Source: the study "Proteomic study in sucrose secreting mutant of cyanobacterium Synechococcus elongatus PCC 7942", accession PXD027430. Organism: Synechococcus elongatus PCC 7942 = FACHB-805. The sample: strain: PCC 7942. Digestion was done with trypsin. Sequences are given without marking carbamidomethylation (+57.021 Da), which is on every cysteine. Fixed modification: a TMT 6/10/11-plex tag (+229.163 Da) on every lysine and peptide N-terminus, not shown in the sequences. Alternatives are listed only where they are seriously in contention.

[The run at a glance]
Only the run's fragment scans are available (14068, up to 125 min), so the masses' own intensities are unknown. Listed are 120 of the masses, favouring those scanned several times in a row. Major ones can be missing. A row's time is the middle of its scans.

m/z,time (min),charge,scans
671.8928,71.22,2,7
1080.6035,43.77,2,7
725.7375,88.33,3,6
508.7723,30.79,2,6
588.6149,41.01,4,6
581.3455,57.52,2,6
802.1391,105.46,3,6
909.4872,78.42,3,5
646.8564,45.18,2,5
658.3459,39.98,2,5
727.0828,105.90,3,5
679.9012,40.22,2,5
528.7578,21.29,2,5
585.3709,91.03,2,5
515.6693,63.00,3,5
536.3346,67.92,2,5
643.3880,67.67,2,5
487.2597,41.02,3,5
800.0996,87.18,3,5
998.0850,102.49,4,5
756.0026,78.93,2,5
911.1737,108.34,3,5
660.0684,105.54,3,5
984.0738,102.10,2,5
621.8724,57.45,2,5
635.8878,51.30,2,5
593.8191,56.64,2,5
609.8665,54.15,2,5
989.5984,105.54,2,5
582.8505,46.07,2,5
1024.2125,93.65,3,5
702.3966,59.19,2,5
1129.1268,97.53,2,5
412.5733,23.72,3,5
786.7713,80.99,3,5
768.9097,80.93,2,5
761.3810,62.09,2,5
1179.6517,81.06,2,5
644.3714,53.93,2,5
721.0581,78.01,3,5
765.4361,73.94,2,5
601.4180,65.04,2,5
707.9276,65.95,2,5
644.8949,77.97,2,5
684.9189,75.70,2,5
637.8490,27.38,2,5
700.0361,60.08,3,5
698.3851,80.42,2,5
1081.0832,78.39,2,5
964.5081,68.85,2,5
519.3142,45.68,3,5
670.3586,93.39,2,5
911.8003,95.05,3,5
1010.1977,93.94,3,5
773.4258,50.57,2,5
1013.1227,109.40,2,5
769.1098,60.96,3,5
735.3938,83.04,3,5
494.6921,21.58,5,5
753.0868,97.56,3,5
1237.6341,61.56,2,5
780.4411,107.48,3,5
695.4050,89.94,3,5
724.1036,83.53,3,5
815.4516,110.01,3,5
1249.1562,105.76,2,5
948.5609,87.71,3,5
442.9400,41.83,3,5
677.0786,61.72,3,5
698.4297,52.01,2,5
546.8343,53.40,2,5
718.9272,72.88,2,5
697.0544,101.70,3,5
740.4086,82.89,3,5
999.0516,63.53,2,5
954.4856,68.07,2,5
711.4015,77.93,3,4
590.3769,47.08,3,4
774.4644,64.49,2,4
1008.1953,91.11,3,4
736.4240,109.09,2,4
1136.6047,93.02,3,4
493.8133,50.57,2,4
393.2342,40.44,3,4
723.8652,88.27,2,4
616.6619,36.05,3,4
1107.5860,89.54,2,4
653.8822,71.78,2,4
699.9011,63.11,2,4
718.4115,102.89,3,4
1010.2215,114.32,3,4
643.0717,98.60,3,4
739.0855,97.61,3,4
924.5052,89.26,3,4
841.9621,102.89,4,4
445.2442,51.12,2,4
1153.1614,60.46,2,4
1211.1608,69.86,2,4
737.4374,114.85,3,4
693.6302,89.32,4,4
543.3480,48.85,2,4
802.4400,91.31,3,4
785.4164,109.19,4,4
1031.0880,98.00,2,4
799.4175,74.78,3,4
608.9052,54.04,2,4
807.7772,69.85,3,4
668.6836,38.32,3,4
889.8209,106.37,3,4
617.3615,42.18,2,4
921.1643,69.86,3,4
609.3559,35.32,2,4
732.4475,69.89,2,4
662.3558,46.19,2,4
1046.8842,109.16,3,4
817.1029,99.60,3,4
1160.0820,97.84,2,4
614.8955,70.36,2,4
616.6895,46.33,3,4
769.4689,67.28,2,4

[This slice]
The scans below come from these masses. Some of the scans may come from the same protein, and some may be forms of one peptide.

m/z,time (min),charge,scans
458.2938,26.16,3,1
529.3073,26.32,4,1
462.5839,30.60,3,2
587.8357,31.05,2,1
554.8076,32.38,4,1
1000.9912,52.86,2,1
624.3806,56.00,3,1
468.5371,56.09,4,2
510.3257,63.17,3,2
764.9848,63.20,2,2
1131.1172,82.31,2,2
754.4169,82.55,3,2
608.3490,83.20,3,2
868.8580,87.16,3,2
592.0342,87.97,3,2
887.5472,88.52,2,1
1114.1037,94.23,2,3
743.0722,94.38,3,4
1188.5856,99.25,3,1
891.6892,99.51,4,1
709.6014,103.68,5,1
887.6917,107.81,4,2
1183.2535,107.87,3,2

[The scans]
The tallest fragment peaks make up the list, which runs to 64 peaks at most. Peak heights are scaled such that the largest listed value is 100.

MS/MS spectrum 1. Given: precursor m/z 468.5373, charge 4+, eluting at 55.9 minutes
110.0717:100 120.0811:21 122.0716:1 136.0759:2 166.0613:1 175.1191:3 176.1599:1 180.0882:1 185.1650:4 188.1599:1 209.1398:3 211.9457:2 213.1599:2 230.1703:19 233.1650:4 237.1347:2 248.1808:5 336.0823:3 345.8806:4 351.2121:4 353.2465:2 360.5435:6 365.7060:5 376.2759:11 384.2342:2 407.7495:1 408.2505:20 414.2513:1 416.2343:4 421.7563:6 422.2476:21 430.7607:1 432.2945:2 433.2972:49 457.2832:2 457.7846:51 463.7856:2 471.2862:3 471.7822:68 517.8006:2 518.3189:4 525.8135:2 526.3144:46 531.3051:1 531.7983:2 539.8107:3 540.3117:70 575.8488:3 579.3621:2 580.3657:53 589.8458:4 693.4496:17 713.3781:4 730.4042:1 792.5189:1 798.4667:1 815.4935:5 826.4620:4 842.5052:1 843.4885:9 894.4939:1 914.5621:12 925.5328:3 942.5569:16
Explained peaks: y1 +K 376.2759, y2 +G 433.2972, y3 +F 580.3657, y4 +L 693.4496, y5 +V 792.5189, b2 +AD 416.2343, b5 +RTG 730.4042, b5++ 365.7060, b6 +I 843.4885, b6++ 422.2476, b7 +V 942.5569, b7++ 471.7822, b8++ +H 540.3117, b8+++ 360.5435, b9++ +V 589.8458, b5-NH3 713.3781, b6-NH3 826.4620, b7-NH3 925.5328, b8-H2O++ 531.3051, b8-NH3++ 531.7983, a6 815.4935, a7 914.5621, int IV-CO 185.1650, int VH-CO 209.1398, int IV 213.1599, int VH 237.1347, imm(H) 110.0717, imm(F) 120.0811, whole tag 230.1703
Ranking: {"ADRTGIVHVLFGK": "very strong, 99%"}

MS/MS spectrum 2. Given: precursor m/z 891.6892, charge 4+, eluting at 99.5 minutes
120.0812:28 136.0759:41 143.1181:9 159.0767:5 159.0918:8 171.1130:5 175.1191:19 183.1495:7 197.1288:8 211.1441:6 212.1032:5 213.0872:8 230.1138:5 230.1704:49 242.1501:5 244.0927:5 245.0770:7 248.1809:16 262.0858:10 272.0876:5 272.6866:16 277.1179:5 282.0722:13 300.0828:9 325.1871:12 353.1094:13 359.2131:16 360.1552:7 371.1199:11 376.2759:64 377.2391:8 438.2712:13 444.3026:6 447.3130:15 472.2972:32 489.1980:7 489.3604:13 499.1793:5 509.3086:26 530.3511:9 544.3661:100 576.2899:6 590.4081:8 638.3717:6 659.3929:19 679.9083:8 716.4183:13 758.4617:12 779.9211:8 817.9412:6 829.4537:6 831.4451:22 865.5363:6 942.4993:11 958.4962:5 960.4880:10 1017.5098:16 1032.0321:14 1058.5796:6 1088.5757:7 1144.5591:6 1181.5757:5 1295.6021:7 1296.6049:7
Explained peaks: y1 +K 376.2759, y2 +A 447.3130, y3 +P 544.3661, y3++ 272.6866, y4 +D 659.3929, y5 +V 758.4617, b1 +E 359.2131, b2 +L 472.2972, b4 +PF 716.4183, b5 +D 831.4451, b6 +E 960.4880, b7 +G 1017.5098, b9 +YD 1295.6021, a2 444.3026, int GI-CO 143.1181, int AS 159.0767, int GI 171.1130, int LP-CO 183.1495, int LP 211.1441, int TAG-H2O 212.1032, int DP 213.0872, int TAG 230.1138, int AGI 242.1501, int DE 245.0770, int NM[Oxidation] 262.0858, int PFD 360.1552, int PFDE 489.1980, imm(F) 120.0812, imm(Y) 136.0759, whole tag 230.1704, b9 isotope 1296.6049
Ranking: {"ELPFDEGYDASNNQFVNM[Oxidation]FTAGIVDPAK": "strong, 90%"}

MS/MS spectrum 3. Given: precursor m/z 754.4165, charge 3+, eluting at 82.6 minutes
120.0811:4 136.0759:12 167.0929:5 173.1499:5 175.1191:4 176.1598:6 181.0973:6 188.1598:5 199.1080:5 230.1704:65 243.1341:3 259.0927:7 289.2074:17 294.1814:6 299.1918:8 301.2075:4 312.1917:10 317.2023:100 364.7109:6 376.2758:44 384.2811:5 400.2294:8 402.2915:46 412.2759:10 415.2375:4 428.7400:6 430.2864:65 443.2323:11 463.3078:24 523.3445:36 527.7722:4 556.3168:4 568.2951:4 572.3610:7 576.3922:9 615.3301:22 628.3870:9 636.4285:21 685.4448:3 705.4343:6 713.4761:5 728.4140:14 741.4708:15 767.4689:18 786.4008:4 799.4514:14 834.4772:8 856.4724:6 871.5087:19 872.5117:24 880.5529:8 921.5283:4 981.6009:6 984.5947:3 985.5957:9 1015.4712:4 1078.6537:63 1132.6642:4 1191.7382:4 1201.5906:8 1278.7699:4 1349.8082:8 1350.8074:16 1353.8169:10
Explained peaks: y1 +K 376.2758, y2 +S 463.3078, y3 +I 576.3922, y4 +E 705.4343, y5 +E 834.4772, b1 +A 301.2075, b5 615.3301, b6 +I 728.4140, b7 +A 799.4514, b8 +G 856.4724, b11 +SEE 1201.5906, whole tag 230.1704
Ranking: {"AAGADIAGSEELIEEISK": "very strong, 99%"}
Apparently also in the isolation window: SIPTLMIFK [z=2] - b2 430.2864, y2 523.3445, b4 628.3870, y3 636.4285, b5 741.4708, y4 767.4689, b6 872.5117, y5 880.5529, y6 981.6009, b7 985.5957, y7 1078.6537, b8 1132.6642, y8 1191.7382

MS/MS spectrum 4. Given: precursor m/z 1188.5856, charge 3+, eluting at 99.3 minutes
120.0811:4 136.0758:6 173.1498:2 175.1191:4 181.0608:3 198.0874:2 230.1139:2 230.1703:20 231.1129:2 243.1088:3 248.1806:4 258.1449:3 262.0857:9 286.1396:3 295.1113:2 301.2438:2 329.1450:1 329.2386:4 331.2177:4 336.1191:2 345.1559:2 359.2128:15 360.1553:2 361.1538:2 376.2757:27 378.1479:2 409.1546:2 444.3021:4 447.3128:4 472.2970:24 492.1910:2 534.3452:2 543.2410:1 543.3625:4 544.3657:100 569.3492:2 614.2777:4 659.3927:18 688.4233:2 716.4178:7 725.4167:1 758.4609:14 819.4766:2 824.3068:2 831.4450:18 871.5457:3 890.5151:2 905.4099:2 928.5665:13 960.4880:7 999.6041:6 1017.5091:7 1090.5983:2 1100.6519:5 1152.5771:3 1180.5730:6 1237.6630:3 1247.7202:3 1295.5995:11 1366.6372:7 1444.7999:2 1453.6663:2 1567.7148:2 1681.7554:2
Same neutral mass as scan 2, at another charge and at about the same time. The peaks in common include that scan's b6, b7, b9, y1, y2, y3, y4 and y5.
Explained peaks: y1 +K 376.2757, y2 +A 447.3128, y3 +P 544.3657, y4 +D 659.3927, y5 +V 758.4609, y6 +I 871.5457, y7 +G 928.5665, y8 +A 999.6041, y9 +T 1100.6519, y10 +F 1247.7202, b1 +E 359.2128, b2 +L 472.2970, b3 +P 569.3492, b4 +F 716.4178, b5 +D 831.4450, b6 +E 960.4880, b7 +G 1017.5091, b8 +Y 1180.5730, b9 +D 1295.5995, b10 +A 1366.6372, b11 +S 1453.6663, b12 +N 1567.7148, b13 +N 1681.7554, y12-CH4SO 1444.7999, a1 331.2177, a2 444.3021, a4 688.4233, a8 1152.5771, int TAG 230.1139, int NQ 243.1088, int NM[Oxidation] 262.0857, int M[Oxidation]F 295.1113, int GYD 336.1191, int PFD 360.1553, int VNM[Oxidation] 361.1538, int NM[Oxidation]F 409.1546, imm(F) 120.0811, imm(Y) 136.0758, whole tag 230.1703
Ranking: {"ELPFDEGYDASNNQFVNM[Oxidation]FTAGIVDPAK": "very strong, 99%"}

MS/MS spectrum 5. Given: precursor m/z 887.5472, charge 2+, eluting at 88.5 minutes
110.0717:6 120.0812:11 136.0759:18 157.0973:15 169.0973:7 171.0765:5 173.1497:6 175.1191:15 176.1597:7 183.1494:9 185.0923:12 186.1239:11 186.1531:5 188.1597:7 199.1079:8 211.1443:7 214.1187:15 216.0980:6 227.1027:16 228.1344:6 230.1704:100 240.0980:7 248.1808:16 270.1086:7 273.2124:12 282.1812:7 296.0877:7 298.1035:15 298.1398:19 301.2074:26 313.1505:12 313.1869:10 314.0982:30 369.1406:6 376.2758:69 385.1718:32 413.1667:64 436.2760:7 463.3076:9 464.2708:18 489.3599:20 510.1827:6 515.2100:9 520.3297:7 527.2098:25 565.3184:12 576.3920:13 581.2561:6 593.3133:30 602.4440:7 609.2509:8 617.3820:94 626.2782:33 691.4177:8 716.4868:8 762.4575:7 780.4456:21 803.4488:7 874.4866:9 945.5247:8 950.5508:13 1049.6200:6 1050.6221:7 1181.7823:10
Explained peaks: y1 +K 376.2758, y2 +L 489.3599, y3 +L 602.4440, y4 +N 716.4868, y9 1181.7823, b1 +A 301.2074, b2 +Y 464.2708, b3 +E 593.3133, b5 +PL 803.4488, b6 +A 874.4866, b7 +A 945.5247, a1 273.2124, a2 436.2760, a3 565.3184, int PLA 282.1812, imm(Y) 136.0759, whole tag 230.1704
Ranking: {"AYEPLAALNLLK": "very strong, 99%"}

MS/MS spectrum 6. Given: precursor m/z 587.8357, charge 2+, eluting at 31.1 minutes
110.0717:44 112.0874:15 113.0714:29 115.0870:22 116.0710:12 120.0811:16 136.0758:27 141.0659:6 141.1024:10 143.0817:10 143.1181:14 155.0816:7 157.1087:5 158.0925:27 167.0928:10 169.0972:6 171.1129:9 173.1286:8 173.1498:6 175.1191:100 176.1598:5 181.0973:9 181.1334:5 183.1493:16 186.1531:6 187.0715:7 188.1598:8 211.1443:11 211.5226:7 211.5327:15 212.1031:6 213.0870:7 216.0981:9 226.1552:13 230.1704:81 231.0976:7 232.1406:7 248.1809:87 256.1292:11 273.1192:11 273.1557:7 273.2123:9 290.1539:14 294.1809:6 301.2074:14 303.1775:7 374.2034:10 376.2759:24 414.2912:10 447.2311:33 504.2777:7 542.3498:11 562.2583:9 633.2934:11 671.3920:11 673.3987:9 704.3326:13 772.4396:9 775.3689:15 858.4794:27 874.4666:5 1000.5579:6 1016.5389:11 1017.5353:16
Explained peaks: y1 +R 175.1191, y4 +TID 504.2777, y7 +LQE 874.4666, b1 +A 301.2074, b2 +L 414.2912, b3 +Q 542.3498, b4 +E 671.3920, b5 +T 772.4396, b7 +ID 1000.5579, y1-H2O 157.1087, y1-NH3 158.0925, y2-NH3 273.1192, a1 273.2123, imm(R-NH3) 112.0874, whole tag 230.1704
Ranking: {"ALQETIDR": "very strong, 99%"}

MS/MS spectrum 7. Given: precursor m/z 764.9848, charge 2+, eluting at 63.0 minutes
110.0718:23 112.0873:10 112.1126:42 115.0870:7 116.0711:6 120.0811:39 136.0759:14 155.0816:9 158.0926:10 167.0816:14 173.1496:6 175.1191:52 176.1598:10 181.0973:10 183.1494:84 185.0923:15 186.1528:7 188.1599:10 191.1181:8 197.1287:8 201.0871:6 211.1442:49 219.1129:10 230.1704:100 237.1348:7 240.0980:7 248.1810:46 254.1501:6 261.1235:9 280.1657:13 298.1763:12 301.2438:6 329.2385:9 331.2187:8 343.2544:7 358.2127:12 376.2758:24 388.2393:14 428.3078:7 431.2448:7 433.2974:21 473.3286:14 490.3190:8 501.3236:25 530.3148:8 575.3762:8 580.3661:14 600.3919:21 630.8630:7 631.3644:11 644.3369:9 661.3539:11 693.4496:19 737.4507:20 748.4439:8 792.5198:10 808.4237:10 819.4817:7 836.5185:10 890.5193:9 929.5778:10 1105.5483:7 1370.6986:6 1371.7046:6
Relative to scan 1, the neutral mass is about 342.17 Da lighter. Shared peaks include that scan's y1, y2, y3, y4 and y5. Moved by the same mass: scan 1's b5 to 388.2393 (b2 here), b6 to 501.3236 (b3 here), b7 to 600.3919 (b4 here).
Explained peaks: y1 +K 376.2758, y2 +G 433.2974, y3 +F 580.3661, y4 +L 693.4496, y5 +V 792.5198, y6 +H 929.5778, b1 +T 331.2187, b2 +G 388.2393, b3 +I 501.3236, b4 +V 600.3919, b5 +H 737.4507, b6 +V 836.5185, a3 473.3286, imm(H) 110.0718, imm(F) 120.0811, whole tag 230.1704
Ranking: {"TGIVHVLFGK": "very strong, 99%"}

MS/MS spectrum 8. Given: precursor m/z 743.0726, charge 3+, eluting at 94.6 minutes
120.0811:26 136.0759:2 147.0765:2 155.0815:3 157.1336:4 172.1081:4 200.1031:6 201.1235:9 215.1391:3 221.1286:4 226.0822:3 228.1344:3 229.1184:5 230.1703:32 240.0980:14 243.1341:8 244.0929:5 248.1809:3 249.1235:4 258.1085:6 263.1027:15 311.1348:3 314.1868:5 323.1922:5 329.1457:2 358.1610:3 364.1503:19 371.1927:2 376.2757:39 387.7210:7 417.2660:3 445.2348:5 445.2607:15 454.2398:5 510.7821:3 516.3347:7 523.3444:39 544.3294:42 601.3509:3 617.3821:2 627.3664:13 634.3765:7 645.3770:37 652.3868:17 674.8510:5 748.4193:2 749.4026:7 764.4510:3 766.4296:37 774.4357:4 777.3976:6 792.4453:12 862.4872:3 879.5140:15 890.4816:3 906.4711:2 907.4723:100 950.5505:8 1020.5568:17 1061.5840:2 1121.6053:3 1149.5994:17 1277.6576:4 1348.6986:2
Explained peaks: y1 +K 376.2757, y2 +F 523.3444, y3 +E 652.3868, y4 +N 766.4296, y5 +I 879.5140, y6 +A 950.5505, b3 +GGT 445.2607, b4 +V 544.3294, b5 +T 645.3770, b6 +F 792.4453, b7 +D 907.4723, b8 +L 1020.5568, b9 +E 1149.5994, b10 +Q 1277.6576, b11 +A 1348.6986, y3-H2O 634.3765, y4-H2O 748.4193, y4-NH3 749.4026, y5-NH3 862.4872, y7-NH3 1061.5840, b5-H2O 627.3664, b6-H2O 774.4357, a3 417.2660, a4 516.3347, a5 617.3821, a6 764.4510, a9 1121.6053, int QA-CO 172.1081, int QA 200.1031, int TV 201.1235, int LE-CO 215.1391, int TF-CO 221.1286, int NE-H2O 226.0822, int IN 228.1344, int DL 229.1184, int EQ-H2O 240.0980, int LE 243.1341, int NE 244.0929, int TF 249.1235, int EQ 258.1085, int FD 263.1027, int EQA-H2O 311.1348, int EQA 329.1457, int DLE 358.1610, int TFD 364.1503, int LEQ 371.1927, imm(F) 120.0811, whole tag 230.1703
Ranking: {"GGTVTFDLEQAINEFK": "very strong, 99%"}

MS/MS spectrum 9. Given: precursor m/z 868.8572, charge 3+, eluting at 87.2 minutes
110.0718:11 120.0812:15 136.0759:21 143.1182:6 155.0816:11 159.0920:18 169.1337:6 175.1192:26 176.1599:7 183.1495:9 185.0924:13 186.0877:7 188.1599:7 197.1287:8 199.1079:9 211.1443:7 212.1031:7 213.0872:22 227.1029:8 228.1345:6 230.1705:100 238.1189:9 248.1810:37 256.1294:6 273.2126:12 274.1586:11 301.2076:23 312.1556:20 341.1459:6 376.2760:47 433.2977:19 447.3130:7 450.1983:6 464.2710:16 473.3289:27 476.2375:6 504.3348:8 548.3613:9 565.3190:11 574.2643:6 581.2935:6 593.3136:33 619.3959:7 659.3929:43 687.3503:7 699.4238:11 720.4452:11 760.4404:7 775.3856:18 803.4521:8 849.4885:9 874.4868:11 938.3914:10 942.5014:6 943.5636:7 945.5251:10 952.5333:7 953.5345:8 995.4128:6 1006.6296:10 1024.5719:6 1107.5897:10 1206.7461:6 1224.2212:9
Against scan 5, the neutral mass is about 830.47 Da heavier. Shared peaks include scan 5's b1, b2, b3, b5, b6, b7 and y1.
Explained peaks: y1 +K 376.2760, y2 +A 447.3130, y3 +T 548.3613, y4 +A 619.3959, y5 +T 720.4452, y6 +E 849.4885, y7 +K 1206.7461, y15++ 1006.6296, b1 +A 301.2076, b2 +Y 464.2710, b3 +E 593.3136, b5 +PL 803.4521, b6 +A 874.4868, b7 +A 945.5251, a1 273.2126, a3 565.3190, int KETA 659.3929, imm(Y) 136.0759, whole tag 230.1705
Ranking: {"AYEPLAALNLLKETATAK": "very strong, 99%"}

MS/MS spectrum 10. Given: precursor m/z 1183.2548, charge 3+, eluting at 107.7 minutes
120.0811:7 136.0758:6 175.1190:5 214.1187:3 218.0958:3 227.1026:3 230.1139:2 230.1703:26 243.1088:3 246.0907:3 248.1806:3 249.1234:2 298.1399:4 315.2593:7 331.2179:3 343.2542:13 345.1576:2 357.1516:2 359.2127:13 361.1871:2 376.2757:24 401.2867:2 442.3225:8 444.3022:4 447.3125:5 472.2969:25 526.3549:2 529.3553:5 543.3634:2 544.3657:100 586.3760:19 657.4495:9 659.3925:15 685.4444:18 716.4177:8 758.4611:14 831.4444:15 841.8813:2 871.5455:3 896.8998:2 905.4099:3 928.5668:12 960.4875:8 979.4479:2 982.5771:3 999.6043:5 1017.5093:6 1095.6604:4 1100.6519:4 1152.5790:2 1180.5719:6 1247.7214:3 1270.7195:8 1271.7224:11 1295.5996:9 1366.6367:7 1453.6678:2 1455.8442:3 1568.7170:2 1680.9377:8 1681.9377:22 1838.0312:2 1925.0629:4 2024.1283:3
Relative to scan 2, this peptide measures about 15.99 Da lighter. The peaks in common include that scan's b6, b7, b9, y1, y2, y3, y4 and y5.
Explained peaks: y1 +K 376.2757, y2 +A 447.3125, y3 +P 544.3657, y4 +D 659.3925, y5 +V 758.4611, y6 +I 871.5455, y7 +G 928.5668, y8 +A 999.6043, y9 +T 1100.6519, y10 +F 1247.7214, b1 +E 359.2127, b2 +L 472.2969, b4 +PF 716.4177, b5 +D 831.4444, b6 +E 960.4875, b7 +G 1017.5093, b8 +Y 1180.5719, b9 +D 1295.5996, b10 +A 1366.6367, b11 +S 1453.6678, y3-H2O 526.3549, y8-NH3 982.5771, a1 331.2179, a2 444.3022, a8 1152.5790, int VN 214.1187, int NM-CO 218.0958, int TAG 230.1139, int NQ 243.1088, int NM 246.0907, int FT 249.1234, int VNM 345.1576, int NNQ 357.1516, int FVN 361.1871, imm(F) 120.0811, imm(Y) 136.0758, whole tag 230.1703
Ranking: {"ELPFDEGYDASNNQFVNMFTAGIVDPAK": "very strong, 99%"}
Apparently also in the isolation window: IVSGVPEAIPVVGSAMVELLR [z=2] - y1 175.1190, y3 401.2867, b2 442.3225, b3 529.3553, b4 586.3760, b5 685.4444, b9 1095.6604, y12 1270.7195, y16 1680.9377

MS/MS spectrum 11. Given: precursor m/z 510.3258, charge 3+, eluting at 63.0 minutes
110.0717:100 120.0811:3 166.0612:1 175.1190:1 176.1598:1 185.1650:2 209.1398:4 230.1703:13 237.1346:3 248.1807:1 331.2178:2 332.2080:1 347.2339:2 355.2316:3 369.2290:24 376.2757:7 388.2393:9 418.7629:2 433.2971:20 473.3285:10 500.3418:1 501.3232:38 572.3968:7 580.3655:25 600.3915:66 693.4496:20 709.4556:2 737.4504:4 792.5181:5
Same neutral mass as scan 7, at another charge and at about the same time. The peaks in common include that scan's b3, b4, b5, y1, y2, y3, y4 and y5.
Explained peaks: y1 +K 376.2757, y2 +G 433.2971, y3 +F 580.3655, y4 +L 693.4496, y5 +V 792.5181, b1 +T 331.2178, b2 +G 388.2393, b3 +I 501.3232, b4 +V 600.3915, b5 +H 737.4504, b5++ 369.2290, b6++ +V 418.7629, a3 473.3285, a4 572.3968, a5 709.4556, int VH-CO 209.1398, int VH 237.1346, imm(H) 110.0717, imm(F) 120.0811, whole tag 230.1703
Ranking: {"TGIVHVLFGK": "very strong, 99%"}

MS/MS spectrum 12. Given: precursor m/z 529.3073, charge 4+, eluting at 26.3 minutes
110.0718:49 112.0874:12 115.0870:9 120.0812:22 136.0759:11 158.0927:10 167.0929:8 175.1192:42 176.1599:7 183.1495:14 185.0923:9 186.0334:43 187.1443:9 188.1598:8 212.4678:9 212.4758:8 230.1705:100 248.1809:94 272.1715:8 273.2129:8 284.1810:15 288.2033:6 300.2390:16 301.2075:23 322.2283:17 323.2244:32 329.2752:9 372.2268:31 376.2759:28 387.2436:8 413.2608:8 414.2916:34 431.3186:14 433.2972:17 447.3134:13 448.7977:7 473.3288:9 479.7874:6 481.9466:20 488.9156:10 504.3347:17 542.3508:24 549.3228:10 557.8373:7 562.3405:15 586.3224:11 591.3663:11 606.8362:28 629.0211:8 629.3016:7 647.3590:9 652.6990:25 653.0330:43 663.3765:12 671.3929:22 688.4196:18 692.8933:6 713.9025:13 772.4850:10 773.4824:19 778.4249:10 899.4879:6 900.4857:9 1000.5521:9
Relative to scan 6, the neutral mass is about 939.54 Da heavier. Shared peaks include that scan's b1, b2, b3, b4 and b7.
Explained peaks: y1 +K 376.2759, y2 +A 447.3134, y3 +G 504.3347, y4 +S 591.3663, y5 +P 688.4196, y7++ +NR 479.7874, y8++ +R 557.8373, y8+++ 372.2268, y11+++ +TID 481.9466, b1 +A 301.2075, b2 +L 414.2916, b3 +Q 542.3508, b4 +E 671.3929, b7 +TID 1000.5521, b10++ +RNR 713.9025, y8-NH3++ 549.3228, y9-NH3++ 606.8362, y10-NH3++ 663.3765, y12-NH3++ 778.4249, a1 273.2129, imm(R-NH3) 112.0874, whole tag 230.1705
Ranking: {"ALQETIDRNRPSGAK": "very strong, 99%"}

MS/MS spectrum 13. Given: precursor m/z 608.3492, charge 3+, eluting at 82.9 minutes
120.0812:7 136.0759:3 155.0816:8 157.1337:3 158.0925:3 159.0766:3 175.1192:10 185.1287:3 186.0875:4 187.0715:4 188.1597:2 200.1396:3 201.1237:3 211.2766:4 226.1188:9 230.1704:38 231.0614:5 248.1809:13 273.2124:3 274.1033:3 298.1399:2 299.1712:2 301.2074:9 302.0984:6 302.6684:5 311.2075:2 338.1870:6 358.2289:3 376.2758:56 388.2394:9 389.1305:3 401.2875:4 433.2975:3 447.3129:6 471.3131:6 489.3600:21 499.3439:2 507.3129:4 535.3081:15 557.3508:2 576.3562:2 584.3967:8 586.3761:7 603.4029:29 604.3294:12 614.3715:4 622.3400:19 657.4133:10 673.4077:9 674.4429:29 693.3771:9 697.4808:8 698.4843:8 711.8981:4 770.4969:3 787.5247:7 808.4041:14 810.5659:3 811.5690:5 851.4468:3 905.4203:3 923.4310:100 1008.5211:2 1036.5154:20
Explained peaks: y1 +K 376.2758, y2 +L 489.3600, y3 +N 603.4029, y4 +A 674.4429, y5 +L 787.5247, b1 +A 301.2074, b2 +S 388.2394, b3 +F 535.3081, b4 +S 622.3400, b5 +A 693.3771, b6 +D 808.4041, b7 +D 923.4310, b8 +L 1036.5154, y3-NH3 586.3761, y4-NH3 657.4133, y5-NH3 770.4969, b4-H2O 604.3294, b7-H2O 905.4203, a1 273.2124, a3 507.3129, a8 1008.5211, int LA-CO 157.1337, int AN-CO 158.0925, int SA 159.0766, int LA 185.1287, int AN 186.0875, int AD 187.0715, int DD 231.0614, int SAD 274.1033, int LAN 299.1712, int ADD 302.0984, int SADD 389.1305, imm(F) 120.0812, whole tag 230.1704
Ranking: {"ASFSADDLLANLK": "very strong, 99%"}
Apparently also in the isolation window: AGLILLPGALPEAK [z=3] - b2 358.2289, y2 447.3129, b3 471.3131, y3 576.3562, b4 584.3967, y4 673.4077, b5 697.4808, b6 810.5659

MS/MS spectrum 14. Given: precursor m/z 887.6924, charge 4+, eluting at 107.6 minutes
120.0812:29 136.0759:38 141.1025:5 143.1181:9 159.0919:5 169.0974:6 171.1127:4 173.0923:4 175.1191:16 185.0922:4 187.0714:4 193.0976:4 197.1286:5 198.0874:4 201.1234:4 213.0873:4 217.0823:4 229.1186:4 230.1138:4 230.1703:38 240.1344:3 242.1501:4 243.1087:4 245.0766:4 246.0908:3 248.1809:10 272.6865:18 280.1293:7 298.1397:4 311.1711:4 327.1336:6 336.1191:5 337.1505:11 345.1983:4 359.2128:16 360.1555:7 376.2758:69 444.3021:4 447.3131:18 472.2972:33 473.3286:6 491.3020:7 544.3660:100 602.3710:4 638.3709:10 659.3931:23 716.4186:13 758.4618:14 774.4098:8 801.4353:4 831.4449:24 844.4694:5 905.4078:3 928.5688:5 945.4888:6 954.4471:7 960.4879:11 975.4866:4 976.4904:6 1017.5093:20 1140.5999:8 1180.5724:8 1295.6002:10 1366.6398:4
Same neutral mass as scan 10, in a different charge state and at about the same time. Shared peaks include that scan's b9, b10, y1, y2, y3, y4, y5 and y7.
Explained peaks: y1 +K 376.2758, y2 +A 447.3131, y3 +P 544.3660, y3++ 272.6865, y4 +D 659.3931, y5 +V 758.4618, y7 +GI 928.5688, b1 +E 359.2128, b2 +L 472.2972, b4 +PF 716.4186, b5 +D 831.4449, b6 +E 960.4879, b7 +G 1017.5093, b8 +Y 1180.5724, b9 +D 1295.6002, b10 +A 1366.6398, y8-H2O++ 491.3020, a2 444.3021, int PA-CO 141.1025, int GI-CO 143.1181, int PA 169.0974, int GI 171.1127, int TA 173.0923, int DP-CO 185.0922, int EG 187.0714, int DP 213.0873, int DE-CO 217.0823, int TAG 230.1138, int AGI 242.1501, int NQ 243.1087, int DE 245.0766, int NM 246.0908, int GYD 336.1191, int PFD 360.1555, imm(F) 120.0812, imm(Y) 136.0759, whole tag 230.1703
Ranking: {"ELPFDEGYDASNNQFVNMFTAGIVDPAK": "very strong, 99%"}

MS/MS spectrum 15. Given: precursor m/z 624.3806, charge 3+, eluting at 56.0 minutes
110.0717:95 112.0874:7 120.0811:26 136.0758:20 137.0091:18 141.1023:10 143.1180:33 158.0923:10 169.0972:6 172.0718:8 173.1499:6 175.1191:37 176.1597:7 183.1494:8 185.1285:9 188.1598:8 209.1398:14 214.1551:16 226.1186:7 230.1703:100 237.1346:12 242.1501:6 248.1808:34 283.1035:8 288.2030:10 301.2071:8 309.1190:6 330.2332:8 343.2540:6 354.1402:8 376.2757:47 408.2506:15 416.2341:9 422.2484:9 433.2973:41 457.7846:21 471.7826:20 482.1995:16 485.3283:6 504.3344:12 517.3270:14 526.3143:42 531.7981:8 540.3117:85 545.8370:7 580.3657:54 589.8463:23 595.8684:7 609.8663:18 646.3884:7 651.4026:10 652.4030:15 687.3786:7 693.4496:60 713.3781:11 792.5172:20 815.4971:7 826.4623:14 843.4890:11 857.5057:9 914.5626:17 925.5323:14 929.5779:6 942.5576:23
The same neutral mass as scan 1, at another charge and at about the same time. Shared peaks include scan 1's b7++, b8++, b9++, y1, y2, y3, y4 and y5.
Explained peaks: y1 +K 376.2757, y2 +G 433.2973, y3 +F 580.3657, y4 +L 693.4496, y5 +V 792.5172, y6 +H 929.5779, b1 +A 301.2071, b2 +D 416.2341, b6 843.4890, b6++ 422.2484, b7 +V 942.5576, b7++ 471.7826, b8++ +H 540.3117, b9++ +V 589.8463, b10++ +L 646.3884, b5-NH3 713.3781, b6-NH3 826.4623, b7-NH3 925.5323, b8-NH3++ 531.7981, a6 815.4971, a7 914.5626, int VH-CO 209.1398, int VH 237.1346, imm(H) 110.0717, imm(R-NH3) 112.0874, imm(F) 120.0811, whole tag 230.1703
Ranking: {"ADRTGIVHVLFGK": "very strong, 99%"}

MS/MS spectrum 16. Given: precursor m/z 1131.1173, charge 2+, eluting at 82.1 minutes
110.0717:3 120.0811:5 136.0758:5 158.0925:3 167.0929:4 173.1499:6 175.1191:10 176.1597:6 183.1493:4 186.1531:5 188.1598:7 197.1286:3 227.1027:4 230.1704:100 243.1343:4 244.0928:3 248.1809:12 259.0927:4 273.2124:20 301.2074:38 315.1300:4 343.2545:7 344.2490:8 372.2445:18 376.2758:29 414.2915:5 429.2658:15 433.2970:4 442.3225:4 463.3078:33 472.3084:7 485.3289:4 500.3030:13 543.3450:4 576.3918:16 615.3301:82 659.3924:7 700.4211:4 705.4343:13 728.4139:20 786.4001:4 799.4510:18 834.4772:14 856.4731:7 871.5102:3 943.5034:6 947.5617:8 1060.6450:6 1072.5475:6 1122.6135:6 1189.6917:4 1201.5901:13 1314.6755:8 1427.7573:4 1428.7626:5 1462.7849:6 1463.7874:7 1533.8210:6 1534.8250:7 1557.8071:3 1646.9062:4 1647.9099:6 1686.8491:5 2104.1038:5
Same neutral mass as scan 3, in a different charge state and at about the same time. Shared peaks include scan 3's b7, b8, b11, y1, y2, y3, y4 and y5.
Explained peaks: y1 +K 376.2758, y2 +S 463.3078, y3 +I 576.3918, y4 +E 705.4343, y5 +E 834.4772, y6 +I 947.5617, y7 +L 1060.6450, y8 +E 1189.6917, y11 +GSE 1462.7849, y12 +A 1533.8210, y13 +I 1646.9062, b1 +A 301.2074, b2 +A 372.2445, b3 +G 429.2658, b4 +A 500.3030, b5 +D 615.3301, b6 +I 728.4139, b7 +A 799.4510, b8 +G 856.4731, b9 +S 943.5034, b10 +E 1072.5475, b11 +E 1201.5901, b12 +L 1314.6755, b13 +I 1427.7573, a1 273.2124, a2 344.2490, a4 472.3084, a6 700.4211, precursor-NH3++ 1122.6135, int EL 243.1343, int GAD 244.0928, int EE 259.0927, int AGAD 315.1300, whole tag 230.1704, b13 isotope 1428.7626, y11 isotope 1463.7874, y12 isotope 1534.8250, y13 isotope 1647.9099
Ranking: {"AAGADIAGSEELIEEISK": "very strong, 99%"}

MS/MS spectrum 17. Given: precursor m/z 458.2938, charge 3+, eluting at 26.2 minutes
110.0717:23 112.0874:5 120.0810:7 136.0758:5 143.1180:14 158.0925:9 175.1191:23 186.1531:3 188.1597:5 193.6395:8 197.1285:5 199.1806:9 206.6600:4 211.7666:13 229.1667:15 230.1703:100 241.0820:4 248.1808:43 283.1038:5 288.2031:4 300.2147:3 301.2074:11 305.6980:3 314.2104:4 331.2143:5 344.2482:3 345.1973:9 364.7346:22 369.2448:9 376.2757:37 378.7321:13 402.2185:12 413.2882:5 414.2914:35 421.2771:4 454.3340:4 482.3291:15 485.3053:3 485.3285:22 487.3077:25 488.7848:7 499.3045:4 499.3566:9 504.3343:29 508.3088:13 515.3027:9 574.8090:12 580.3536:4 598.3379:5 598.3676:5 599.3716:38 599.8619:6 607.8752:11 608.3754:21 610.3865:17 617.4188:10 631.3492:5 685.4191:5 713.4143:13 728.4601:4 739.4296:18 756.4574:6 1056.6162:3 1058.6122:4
Explained peaks: y1 +K 376.2757, y2 +Q 504.3343, y3 +L 617.4188, b1++ +R 193.6395, b2 +L 499.3566, b3++ +Q 314.2104, b4 +E 756.4574, b4++ 378.7321, b6++ +LQ 499.3045, y2-NH3 487.3077, y6-H2O++ 485.3053, b2-NH3 482.3291, b3-NH3 610.3865, b3-NH3++ 305.6980, b4-NH3 739.4296, a4 728.4601, imm(R-NH3) 112.0874, whole tag 230.1703
Ranking: {"RLQELQK": "very strong, 99%"}

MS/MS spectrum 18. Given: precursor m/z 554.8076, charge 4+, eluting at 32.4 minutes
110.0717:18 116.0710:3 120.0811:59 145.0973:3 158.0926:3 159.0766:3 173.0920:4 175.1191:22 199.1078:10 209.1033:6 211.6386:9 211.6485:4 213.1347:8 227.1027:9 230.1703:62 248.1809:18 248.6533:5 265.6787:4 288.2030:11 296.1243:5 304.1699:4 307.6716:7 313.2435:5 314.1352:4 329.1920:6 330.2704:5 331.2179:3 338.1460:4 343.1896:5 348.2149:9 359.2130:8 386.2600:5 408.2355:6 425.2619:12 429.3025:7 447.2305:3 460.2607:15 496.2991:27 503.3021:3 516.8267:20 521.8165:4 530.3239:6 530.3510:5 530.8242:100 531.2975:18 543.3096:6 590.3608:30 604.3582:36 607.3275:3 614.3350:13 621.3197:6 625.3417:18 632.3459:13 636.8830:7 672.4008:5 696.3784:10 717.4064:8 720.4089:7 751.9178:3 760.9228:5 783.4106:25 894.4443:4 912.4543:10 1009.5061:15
Explained peaks: y1 +R 175.1191, y2 +I 288.2030, y3 +H 425.2619, y3++ 213.1347, y4 +A 496.2991, y4++ 248.6533, y5 +E 625.3417, y6 +A 696.3784, y7 +S 783.4106, y8 +E 912.4543, y9 +P 1009.5061, b1 +E 359.2130, b2 +T 460.2607, b3 +A 531.2975, b4 +T 632.3459, b6++ +AK 530.8242, b7++ +F 604.3582, b9++ +PE 717.4064, b10++ +S 760.9228, y1-NH3 158.0926, y3-NH3 408.2355, y5-H2O 607.3275, y5-H2O++ 304.1699, y8-H2O 894.4443, b4-H2O 614.3350, b6-H2O++ 521.8165, b10-H2O++ 751.9178, a1 331.2179, a3 503.3021, int TA-CO 145.0973, int SA 159.0766, int TA 173.0920, int PE-CO 199.1078, int AH 209.1033, int PE 227.1027, int PES-H2O 296.1243, int PES 314.1352, int EAH 338.1460, int AK 429.3025, int TAK 530.3510, imm(H) 110.0717, imm(F) 120.0811, whole tag 230.1703
Ranking: {"ETATAKFPESAEAHIR": "very strong, 99%"}

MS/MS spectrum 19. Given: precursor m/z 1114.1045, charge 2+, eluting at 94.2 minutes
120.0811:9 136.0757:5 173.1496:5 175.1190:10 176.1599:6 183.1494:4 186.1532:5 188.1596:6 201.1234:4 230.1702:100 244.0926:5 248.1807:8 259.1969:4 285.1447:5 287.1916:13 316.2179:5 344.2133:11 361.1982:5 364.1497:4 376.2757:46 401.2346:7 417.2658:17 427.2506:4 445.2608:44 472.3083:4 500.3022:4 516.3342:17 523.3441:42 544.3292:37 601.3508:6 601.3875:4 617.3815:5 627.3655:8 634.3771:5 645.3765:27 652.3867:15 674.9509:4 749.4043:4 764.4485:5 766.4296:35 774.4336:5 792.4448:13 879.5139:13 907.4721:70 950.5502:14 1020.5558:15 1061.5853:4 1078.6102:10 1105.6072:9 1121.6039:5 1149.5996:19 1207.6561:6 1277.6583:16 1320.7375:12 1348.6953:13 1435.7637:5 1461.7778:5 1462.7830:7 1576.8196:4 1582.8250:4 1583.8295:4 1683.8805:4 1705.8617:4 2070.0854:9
Same neutral mass as scan 8, at another charge and at about the same time. Shared peaks include that scan's b10, b11, y1, y2, y3, y4, y5 and y6.
Explained peaks: y1 +K 376.2757, y2 +F 523.3441, y3 +E 652.3867, y4 +N 766.4296, y5 +I 879.5139, y6 +A 950.5502, y7 +Q 1078.6102, y8 +E 1207.6561, y9 +L 1320.7375, y10 +D 1435.7637, y11 +F 1582.8250, y12 +T 1683.8805, b1 +G 287.1916, b2 +G 344.2133, b3 +T 445.2608, b4 +V 544.3292, b5 +T 645.3765, b6 +F 792.4448, b7 +D 907.4721, b8 +L 1020.5558, b9 +E 1149.5996, b10 +Q 1277.6583, b11 +A 1348.6953, b12 +I 1461.7778, y3-H2O 634.3771, y4-NH3 749.4043, y7-NH3 1061.5853, b3-H2O 427.2506, b5-H2O 627.3655, b6-H2O 774.4336, a1 259.1969, a2 316.2179, a3 417.2658, a4 516.3342, a5 617.3815, a6 764.4485, a9 1121.6039, int TV 201.1234, int NE 244.0926, int TFD 364.1497, imm(F) 120.0811, whole tag 230.1702, b12 isotope 1462.7830, y11 isotope 1583.8295
Ranking: {"GGTVTFDLEQAINEFK": "very strong, 99%"}

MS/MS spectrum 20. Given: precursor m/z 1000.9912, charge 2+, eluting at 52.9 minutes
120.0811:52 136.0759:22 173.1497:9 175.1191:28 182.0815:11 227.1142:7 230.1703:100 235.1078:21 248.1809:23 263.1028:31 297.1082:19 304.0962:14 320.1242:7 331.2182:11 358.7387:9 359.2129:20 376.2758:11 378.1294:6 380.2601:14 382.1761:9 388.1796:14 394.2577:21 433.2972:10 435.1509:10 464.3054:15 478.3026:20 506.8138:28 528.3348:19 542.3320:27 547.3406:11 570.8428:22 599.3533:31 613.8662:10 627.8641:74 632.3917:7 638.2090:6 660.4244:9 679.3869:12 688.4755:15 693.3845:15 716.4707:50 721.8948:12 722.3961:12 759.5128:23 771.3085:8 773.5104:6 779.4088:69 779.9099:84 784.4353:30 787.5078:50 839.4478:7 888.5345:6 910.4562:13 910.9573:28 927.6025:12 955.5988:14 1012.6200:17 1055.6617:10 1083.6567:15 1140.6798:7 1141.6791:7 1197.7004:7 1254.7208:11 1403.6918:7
Explained peaks: y1 +Y 182.0815, y2 +D 297.1082, b1 +E 359.2129, b2 +K 716.4707, b3 +A 787.5078, b5 +PA 955.5988, b6 +G 1012.6200, b7 +A 1083.6567, b8 +G 1140.6798, b8++ 570.8428, b9 +G 1197.7004, b9++ 599.3533, b10 +G 1254.7208, b10++ 627.8641, b11++ +M 693.3845, b12++ +G 721.8948, b13++ +D 779.4088, b15++ +FD 910.4562, a1 331.2182, a2 688.4755, a3 759.5128, a5 927.6025, a7 1055.6617, int DF-CO 235.1078, int DF 263.1028, int MGD 304.0962, int GDF 320.1242, int DFD 378.1294, int GDFD 435.1509, imm(F) 120.0811, imm(Y) 136.0759, whole tag 230.1703, b12++ isotope 722.3961, b13++ isotope 779.9099, b8 isotope 1141.6791
Ranking: {"EKAPAGAGGGMGDFDY": "very strong, 99%"}

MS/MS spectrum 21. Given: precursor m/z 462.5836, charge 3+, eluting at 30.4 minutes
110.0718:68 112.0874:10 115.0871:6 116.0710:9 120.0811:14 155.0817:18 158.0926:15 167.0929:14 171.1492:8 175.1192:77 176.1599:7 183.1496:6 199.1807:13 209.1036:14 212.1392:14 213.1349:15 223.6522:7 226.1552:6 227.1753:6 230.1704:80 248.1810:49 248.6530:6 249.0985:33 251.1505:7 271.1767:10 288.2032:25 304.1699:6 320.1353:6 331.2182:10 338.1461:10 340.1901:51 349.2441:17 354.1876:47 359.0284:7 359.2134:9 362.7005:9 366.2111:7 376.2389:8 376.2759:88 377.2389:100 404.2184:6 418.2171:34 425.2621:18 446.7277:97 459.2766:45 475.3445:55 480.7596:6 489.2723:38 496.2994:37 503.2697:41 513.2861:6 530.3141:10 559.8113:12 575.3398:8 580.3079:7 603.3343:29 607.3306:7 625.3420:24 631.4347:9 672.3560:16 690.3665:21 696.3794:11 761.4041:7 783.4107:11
Compared with scan 18, the neutral mass is about 830.47 Da lighter. The peaks in common include scan 18's y2, y3, y3++, y4, y4++, y5, y6 and y7.
Explained peaks: y1 +R 175.1192, y2 +I 288.2032, y3 +H 425.2621, y3++ 213.1349, y4 +A 496.2994, y4++ 248.6530, y5 +E 625.3420, y6 +A 696.3794, y7 +S 783.4107, b1 +F 377.2389, b3 +PE 603.3343, b4 +S 690.3665, b5 +A 761.4041, y1-NH3 158.0926, y2-NH3 271.1767, y5-H2O 607.3306, y5-H2O++ 304.1699, b4-H2O 672.3560, a1 349.2441, a3 575.3398, int EAH-H2O 320.1353, int EAH 338.1461, imm(H) 110.0718, imm(R-NH3) 112.0874, imm(F) 120.0811, whole tag 230.1704
Ranking: {"FPESAEAHIR": "very strong, 99%"}

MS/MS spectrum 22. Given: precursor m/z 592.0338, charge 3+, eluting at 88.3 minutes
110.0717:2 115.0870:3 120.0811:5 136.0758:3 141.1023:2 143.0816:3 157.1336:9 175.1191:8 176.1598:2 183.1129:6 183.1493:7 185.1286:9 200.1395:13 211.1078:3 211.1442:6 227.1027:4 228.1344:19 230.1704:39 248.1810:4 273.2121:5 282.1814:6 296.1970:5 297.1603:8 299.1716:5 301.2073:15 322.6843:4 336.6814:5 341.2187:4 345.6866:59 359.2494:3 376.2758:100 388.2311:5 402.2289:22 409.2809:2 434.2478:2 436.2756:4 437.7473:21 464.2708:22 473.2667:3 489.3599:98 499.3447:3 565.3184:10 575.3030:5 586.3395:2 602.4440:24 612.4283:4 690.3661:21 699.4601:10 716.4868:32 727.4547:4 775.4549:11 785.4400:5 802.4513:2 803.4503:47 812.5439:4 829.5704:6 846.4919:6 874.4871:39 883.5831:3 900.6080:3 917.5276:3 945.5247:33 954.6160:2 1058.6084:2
Same neutral mass as scan 5, in a different charge state and at about the same time. Recurring here: scan 5's b2, b5, b6, b7, y1, y2, y3 and y4.
Explained peaks: y1 +K 376.2758, y2 +L 489.3599, y3 +L 602.4440, y4 +N 716.4868, y5 +L 829.5704, y6 +A 900.6080, b1 +A 301.2073, b2 +Y 464.2708, b4 +EP 690.3661, b5 +L 803.4503, b6 +A 874.4871, b7 +A 945.5247, b8 +L 1058.6084, y1-NH3 359.2494, y4-NH3 699.4601, y5-NH3 812.5439, y6-NH3 883.5831, y7-NH3 954.6160, b3-H2O 575.3030, b5-H2O 785.4400, a1 273.2121, a2 436.2756, a3 565.3184, a5 775.4549, a6 846.4919, a7 917.5276, int AA-CO 115.0870, int AA 143.0816, int LA-CO 157.1336, int PL-CO 183.1493, int LA 185.1286, int LN-CO 200.1395, int PL 211.1442, int EP 227.1027, int LN 228.1344, int PLA 282.1814, int ALN 299.1716, int LNL 341.2187, imm(Y) 136.0758, whole tag 230.1704
Ranking: {"AYEPLAALNLLK": "very strong, 99%"}

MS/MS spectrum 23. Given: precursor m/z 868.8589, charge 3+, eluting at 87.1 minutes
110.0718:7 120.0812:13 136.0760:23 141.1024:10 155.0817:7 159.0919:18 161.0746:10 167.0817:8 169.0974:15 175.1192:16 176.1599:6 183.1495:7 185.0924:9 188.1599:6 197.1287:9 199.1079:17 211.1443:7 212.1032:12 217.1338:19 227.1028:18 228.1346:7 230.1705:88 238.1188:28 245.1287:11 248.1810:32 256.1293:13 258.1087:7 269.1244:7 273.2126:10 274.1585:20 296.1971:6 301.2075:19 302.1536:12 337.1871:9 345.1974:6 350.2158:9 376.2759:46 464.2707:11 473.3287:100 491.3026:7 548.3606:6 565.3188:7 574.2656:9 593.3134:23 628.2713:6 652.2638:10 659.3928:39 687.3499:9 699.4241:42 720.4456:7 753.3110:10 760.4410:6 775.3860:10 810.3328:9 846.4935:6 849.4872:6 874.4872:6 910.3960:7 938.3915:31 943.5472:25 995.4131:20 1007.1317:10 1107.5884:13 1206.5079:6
The same precursor as scan 9 and at about the same time. Shared peaks include that scan's b1, b2, b3, b6, y1, y3, y5 and y6.
Explained peaks: y1 +K 376.2759, y3 +TA 548.3606, y5 +TA 720.4456, y6 +E 849.4872, b1 +A 301.2075, b2 +Y 464.2707, b3 +E 593.3134, b6 +PLA 874.4872, a1 273.2126, a3 565.3188, a6 846.4935, imm(Y) 136.0760, whole tag 230.1705
Ranking: {"AYEPLAALNLLKETATAK": "strong, 90%"}

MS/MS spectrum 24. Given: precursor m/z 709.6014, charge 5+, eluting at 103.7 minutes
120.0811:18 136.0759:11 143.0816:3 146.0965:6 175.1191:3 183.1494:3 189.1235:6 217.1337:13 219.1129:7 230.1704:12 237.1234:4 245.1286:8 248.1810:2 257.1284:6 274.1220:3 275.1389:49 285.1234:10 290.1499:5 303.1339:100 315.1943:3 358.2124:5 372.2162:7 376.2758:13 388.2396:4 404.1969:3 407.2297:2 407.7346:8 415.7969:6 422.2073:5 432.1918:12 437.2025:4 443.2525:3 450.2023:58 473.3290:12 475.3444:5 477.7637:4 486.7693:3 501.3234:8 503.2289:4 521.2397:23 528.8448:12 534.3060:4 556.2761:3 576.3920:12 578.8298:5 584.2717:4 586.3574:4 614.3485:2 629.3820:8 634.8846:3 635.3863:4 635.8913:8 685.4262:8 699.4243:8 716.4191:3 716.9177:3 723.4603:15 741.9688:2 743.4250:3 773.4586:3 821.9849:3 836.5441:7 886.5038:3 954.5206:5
Explained peaks: y1 +K 376.2758, y2 +P 473.3290, y4 +PE 699.4243, y5++ +K 528.8448, y6++ +D 586.3574, y7++ +V 635.8913, y8++ +V 685.4262, y9++ +I 741.9688, y10++ +C 821.9849, y11++ +E 886.5038, b2 +SA 388.2396, b3 +L 501.3234, b4 +Q 629.3820, b5 +N 743.4250, b8-H2O 954.5206, whole tag 230.1704
Ranking: {"SALQNAASIAAMVLTTECIVVDKPEPK": "very strong, 99%"}

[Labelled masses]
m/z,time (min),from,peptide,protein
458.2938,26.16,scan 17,RLQELQK,rplA
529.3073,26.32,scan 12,ALQETIDRNRPSGAK,rplA
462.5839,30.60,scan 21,FPESAEAHIR,rplA
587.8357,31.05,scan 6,ALQETIDR,rplA
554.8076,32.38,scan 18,ETATAKFPESAEAHIR,rplA
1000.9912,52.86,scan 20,EKAPAGAGGGMGDFDY,groEL
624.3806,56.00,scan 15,ADRTGIVHVLFGK,rplA
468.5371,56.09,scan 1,ADRTGIVHVLFGK,rplA
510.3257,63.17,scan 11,TGIVHVLFGK,rplA
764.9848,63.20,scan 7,TGIVHVLFGK,rplA
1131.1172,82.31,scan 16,AAGADIAGSEELIEEISK,rplA
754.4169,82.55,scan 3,AAGADIAGSEELIEEISK,rplA
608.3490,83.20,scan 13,ASFSADDLLANLK,rplA
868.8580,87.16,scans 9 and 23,AYEPLAALNLLKETATAK,rplA
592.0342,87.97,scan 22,AYEPLAALNLLK,rplA
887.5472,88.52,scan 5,AYEPLAALNLLK,rplA
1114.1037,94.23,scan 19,GGTVTFDLEQAINEFK,rplA
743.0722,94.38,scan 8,GGTVTFDLEQAINEFK,rplA
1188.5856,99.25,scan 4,ELPFDEGYDASNNQFVNM[Oxidation]FTAGIVDPAK,groEL
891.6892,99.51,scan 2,ELPFDEGYDASNNQFVNM[Oxidation]FTAGIVDPAK,groEL
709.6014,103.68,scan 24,SALQNAASIAAMVLTTECIVVDKPEPK,groEL
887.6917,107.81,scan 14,ELPFDEGYDASNNQFVNMFTAGIVDPAK,groEL
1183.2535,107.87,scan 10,ELPFDEGYDASNNQFVNMFTAGIVDPAK,groEL

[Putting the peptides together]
- Scans 1, 3, 5, 6, 7, 8, 9, 11, 12, 13, 15, 16, 17, 18, 19, 21, 22 and 23: 12 peptides of Large ribosomal subunit protein uL1 (rplA, Q31QK4). These scans cover residues 8-14, 20-47, 89-106, 142-157 and 165-205 of its 237 residues.
- Scans 2, 4, 10, 14, 20 and 24: 3 peptides of Chaperonin GroEL (groEL, P22879). These scans cover residues 471-498 and 502-544 of its 544 residues.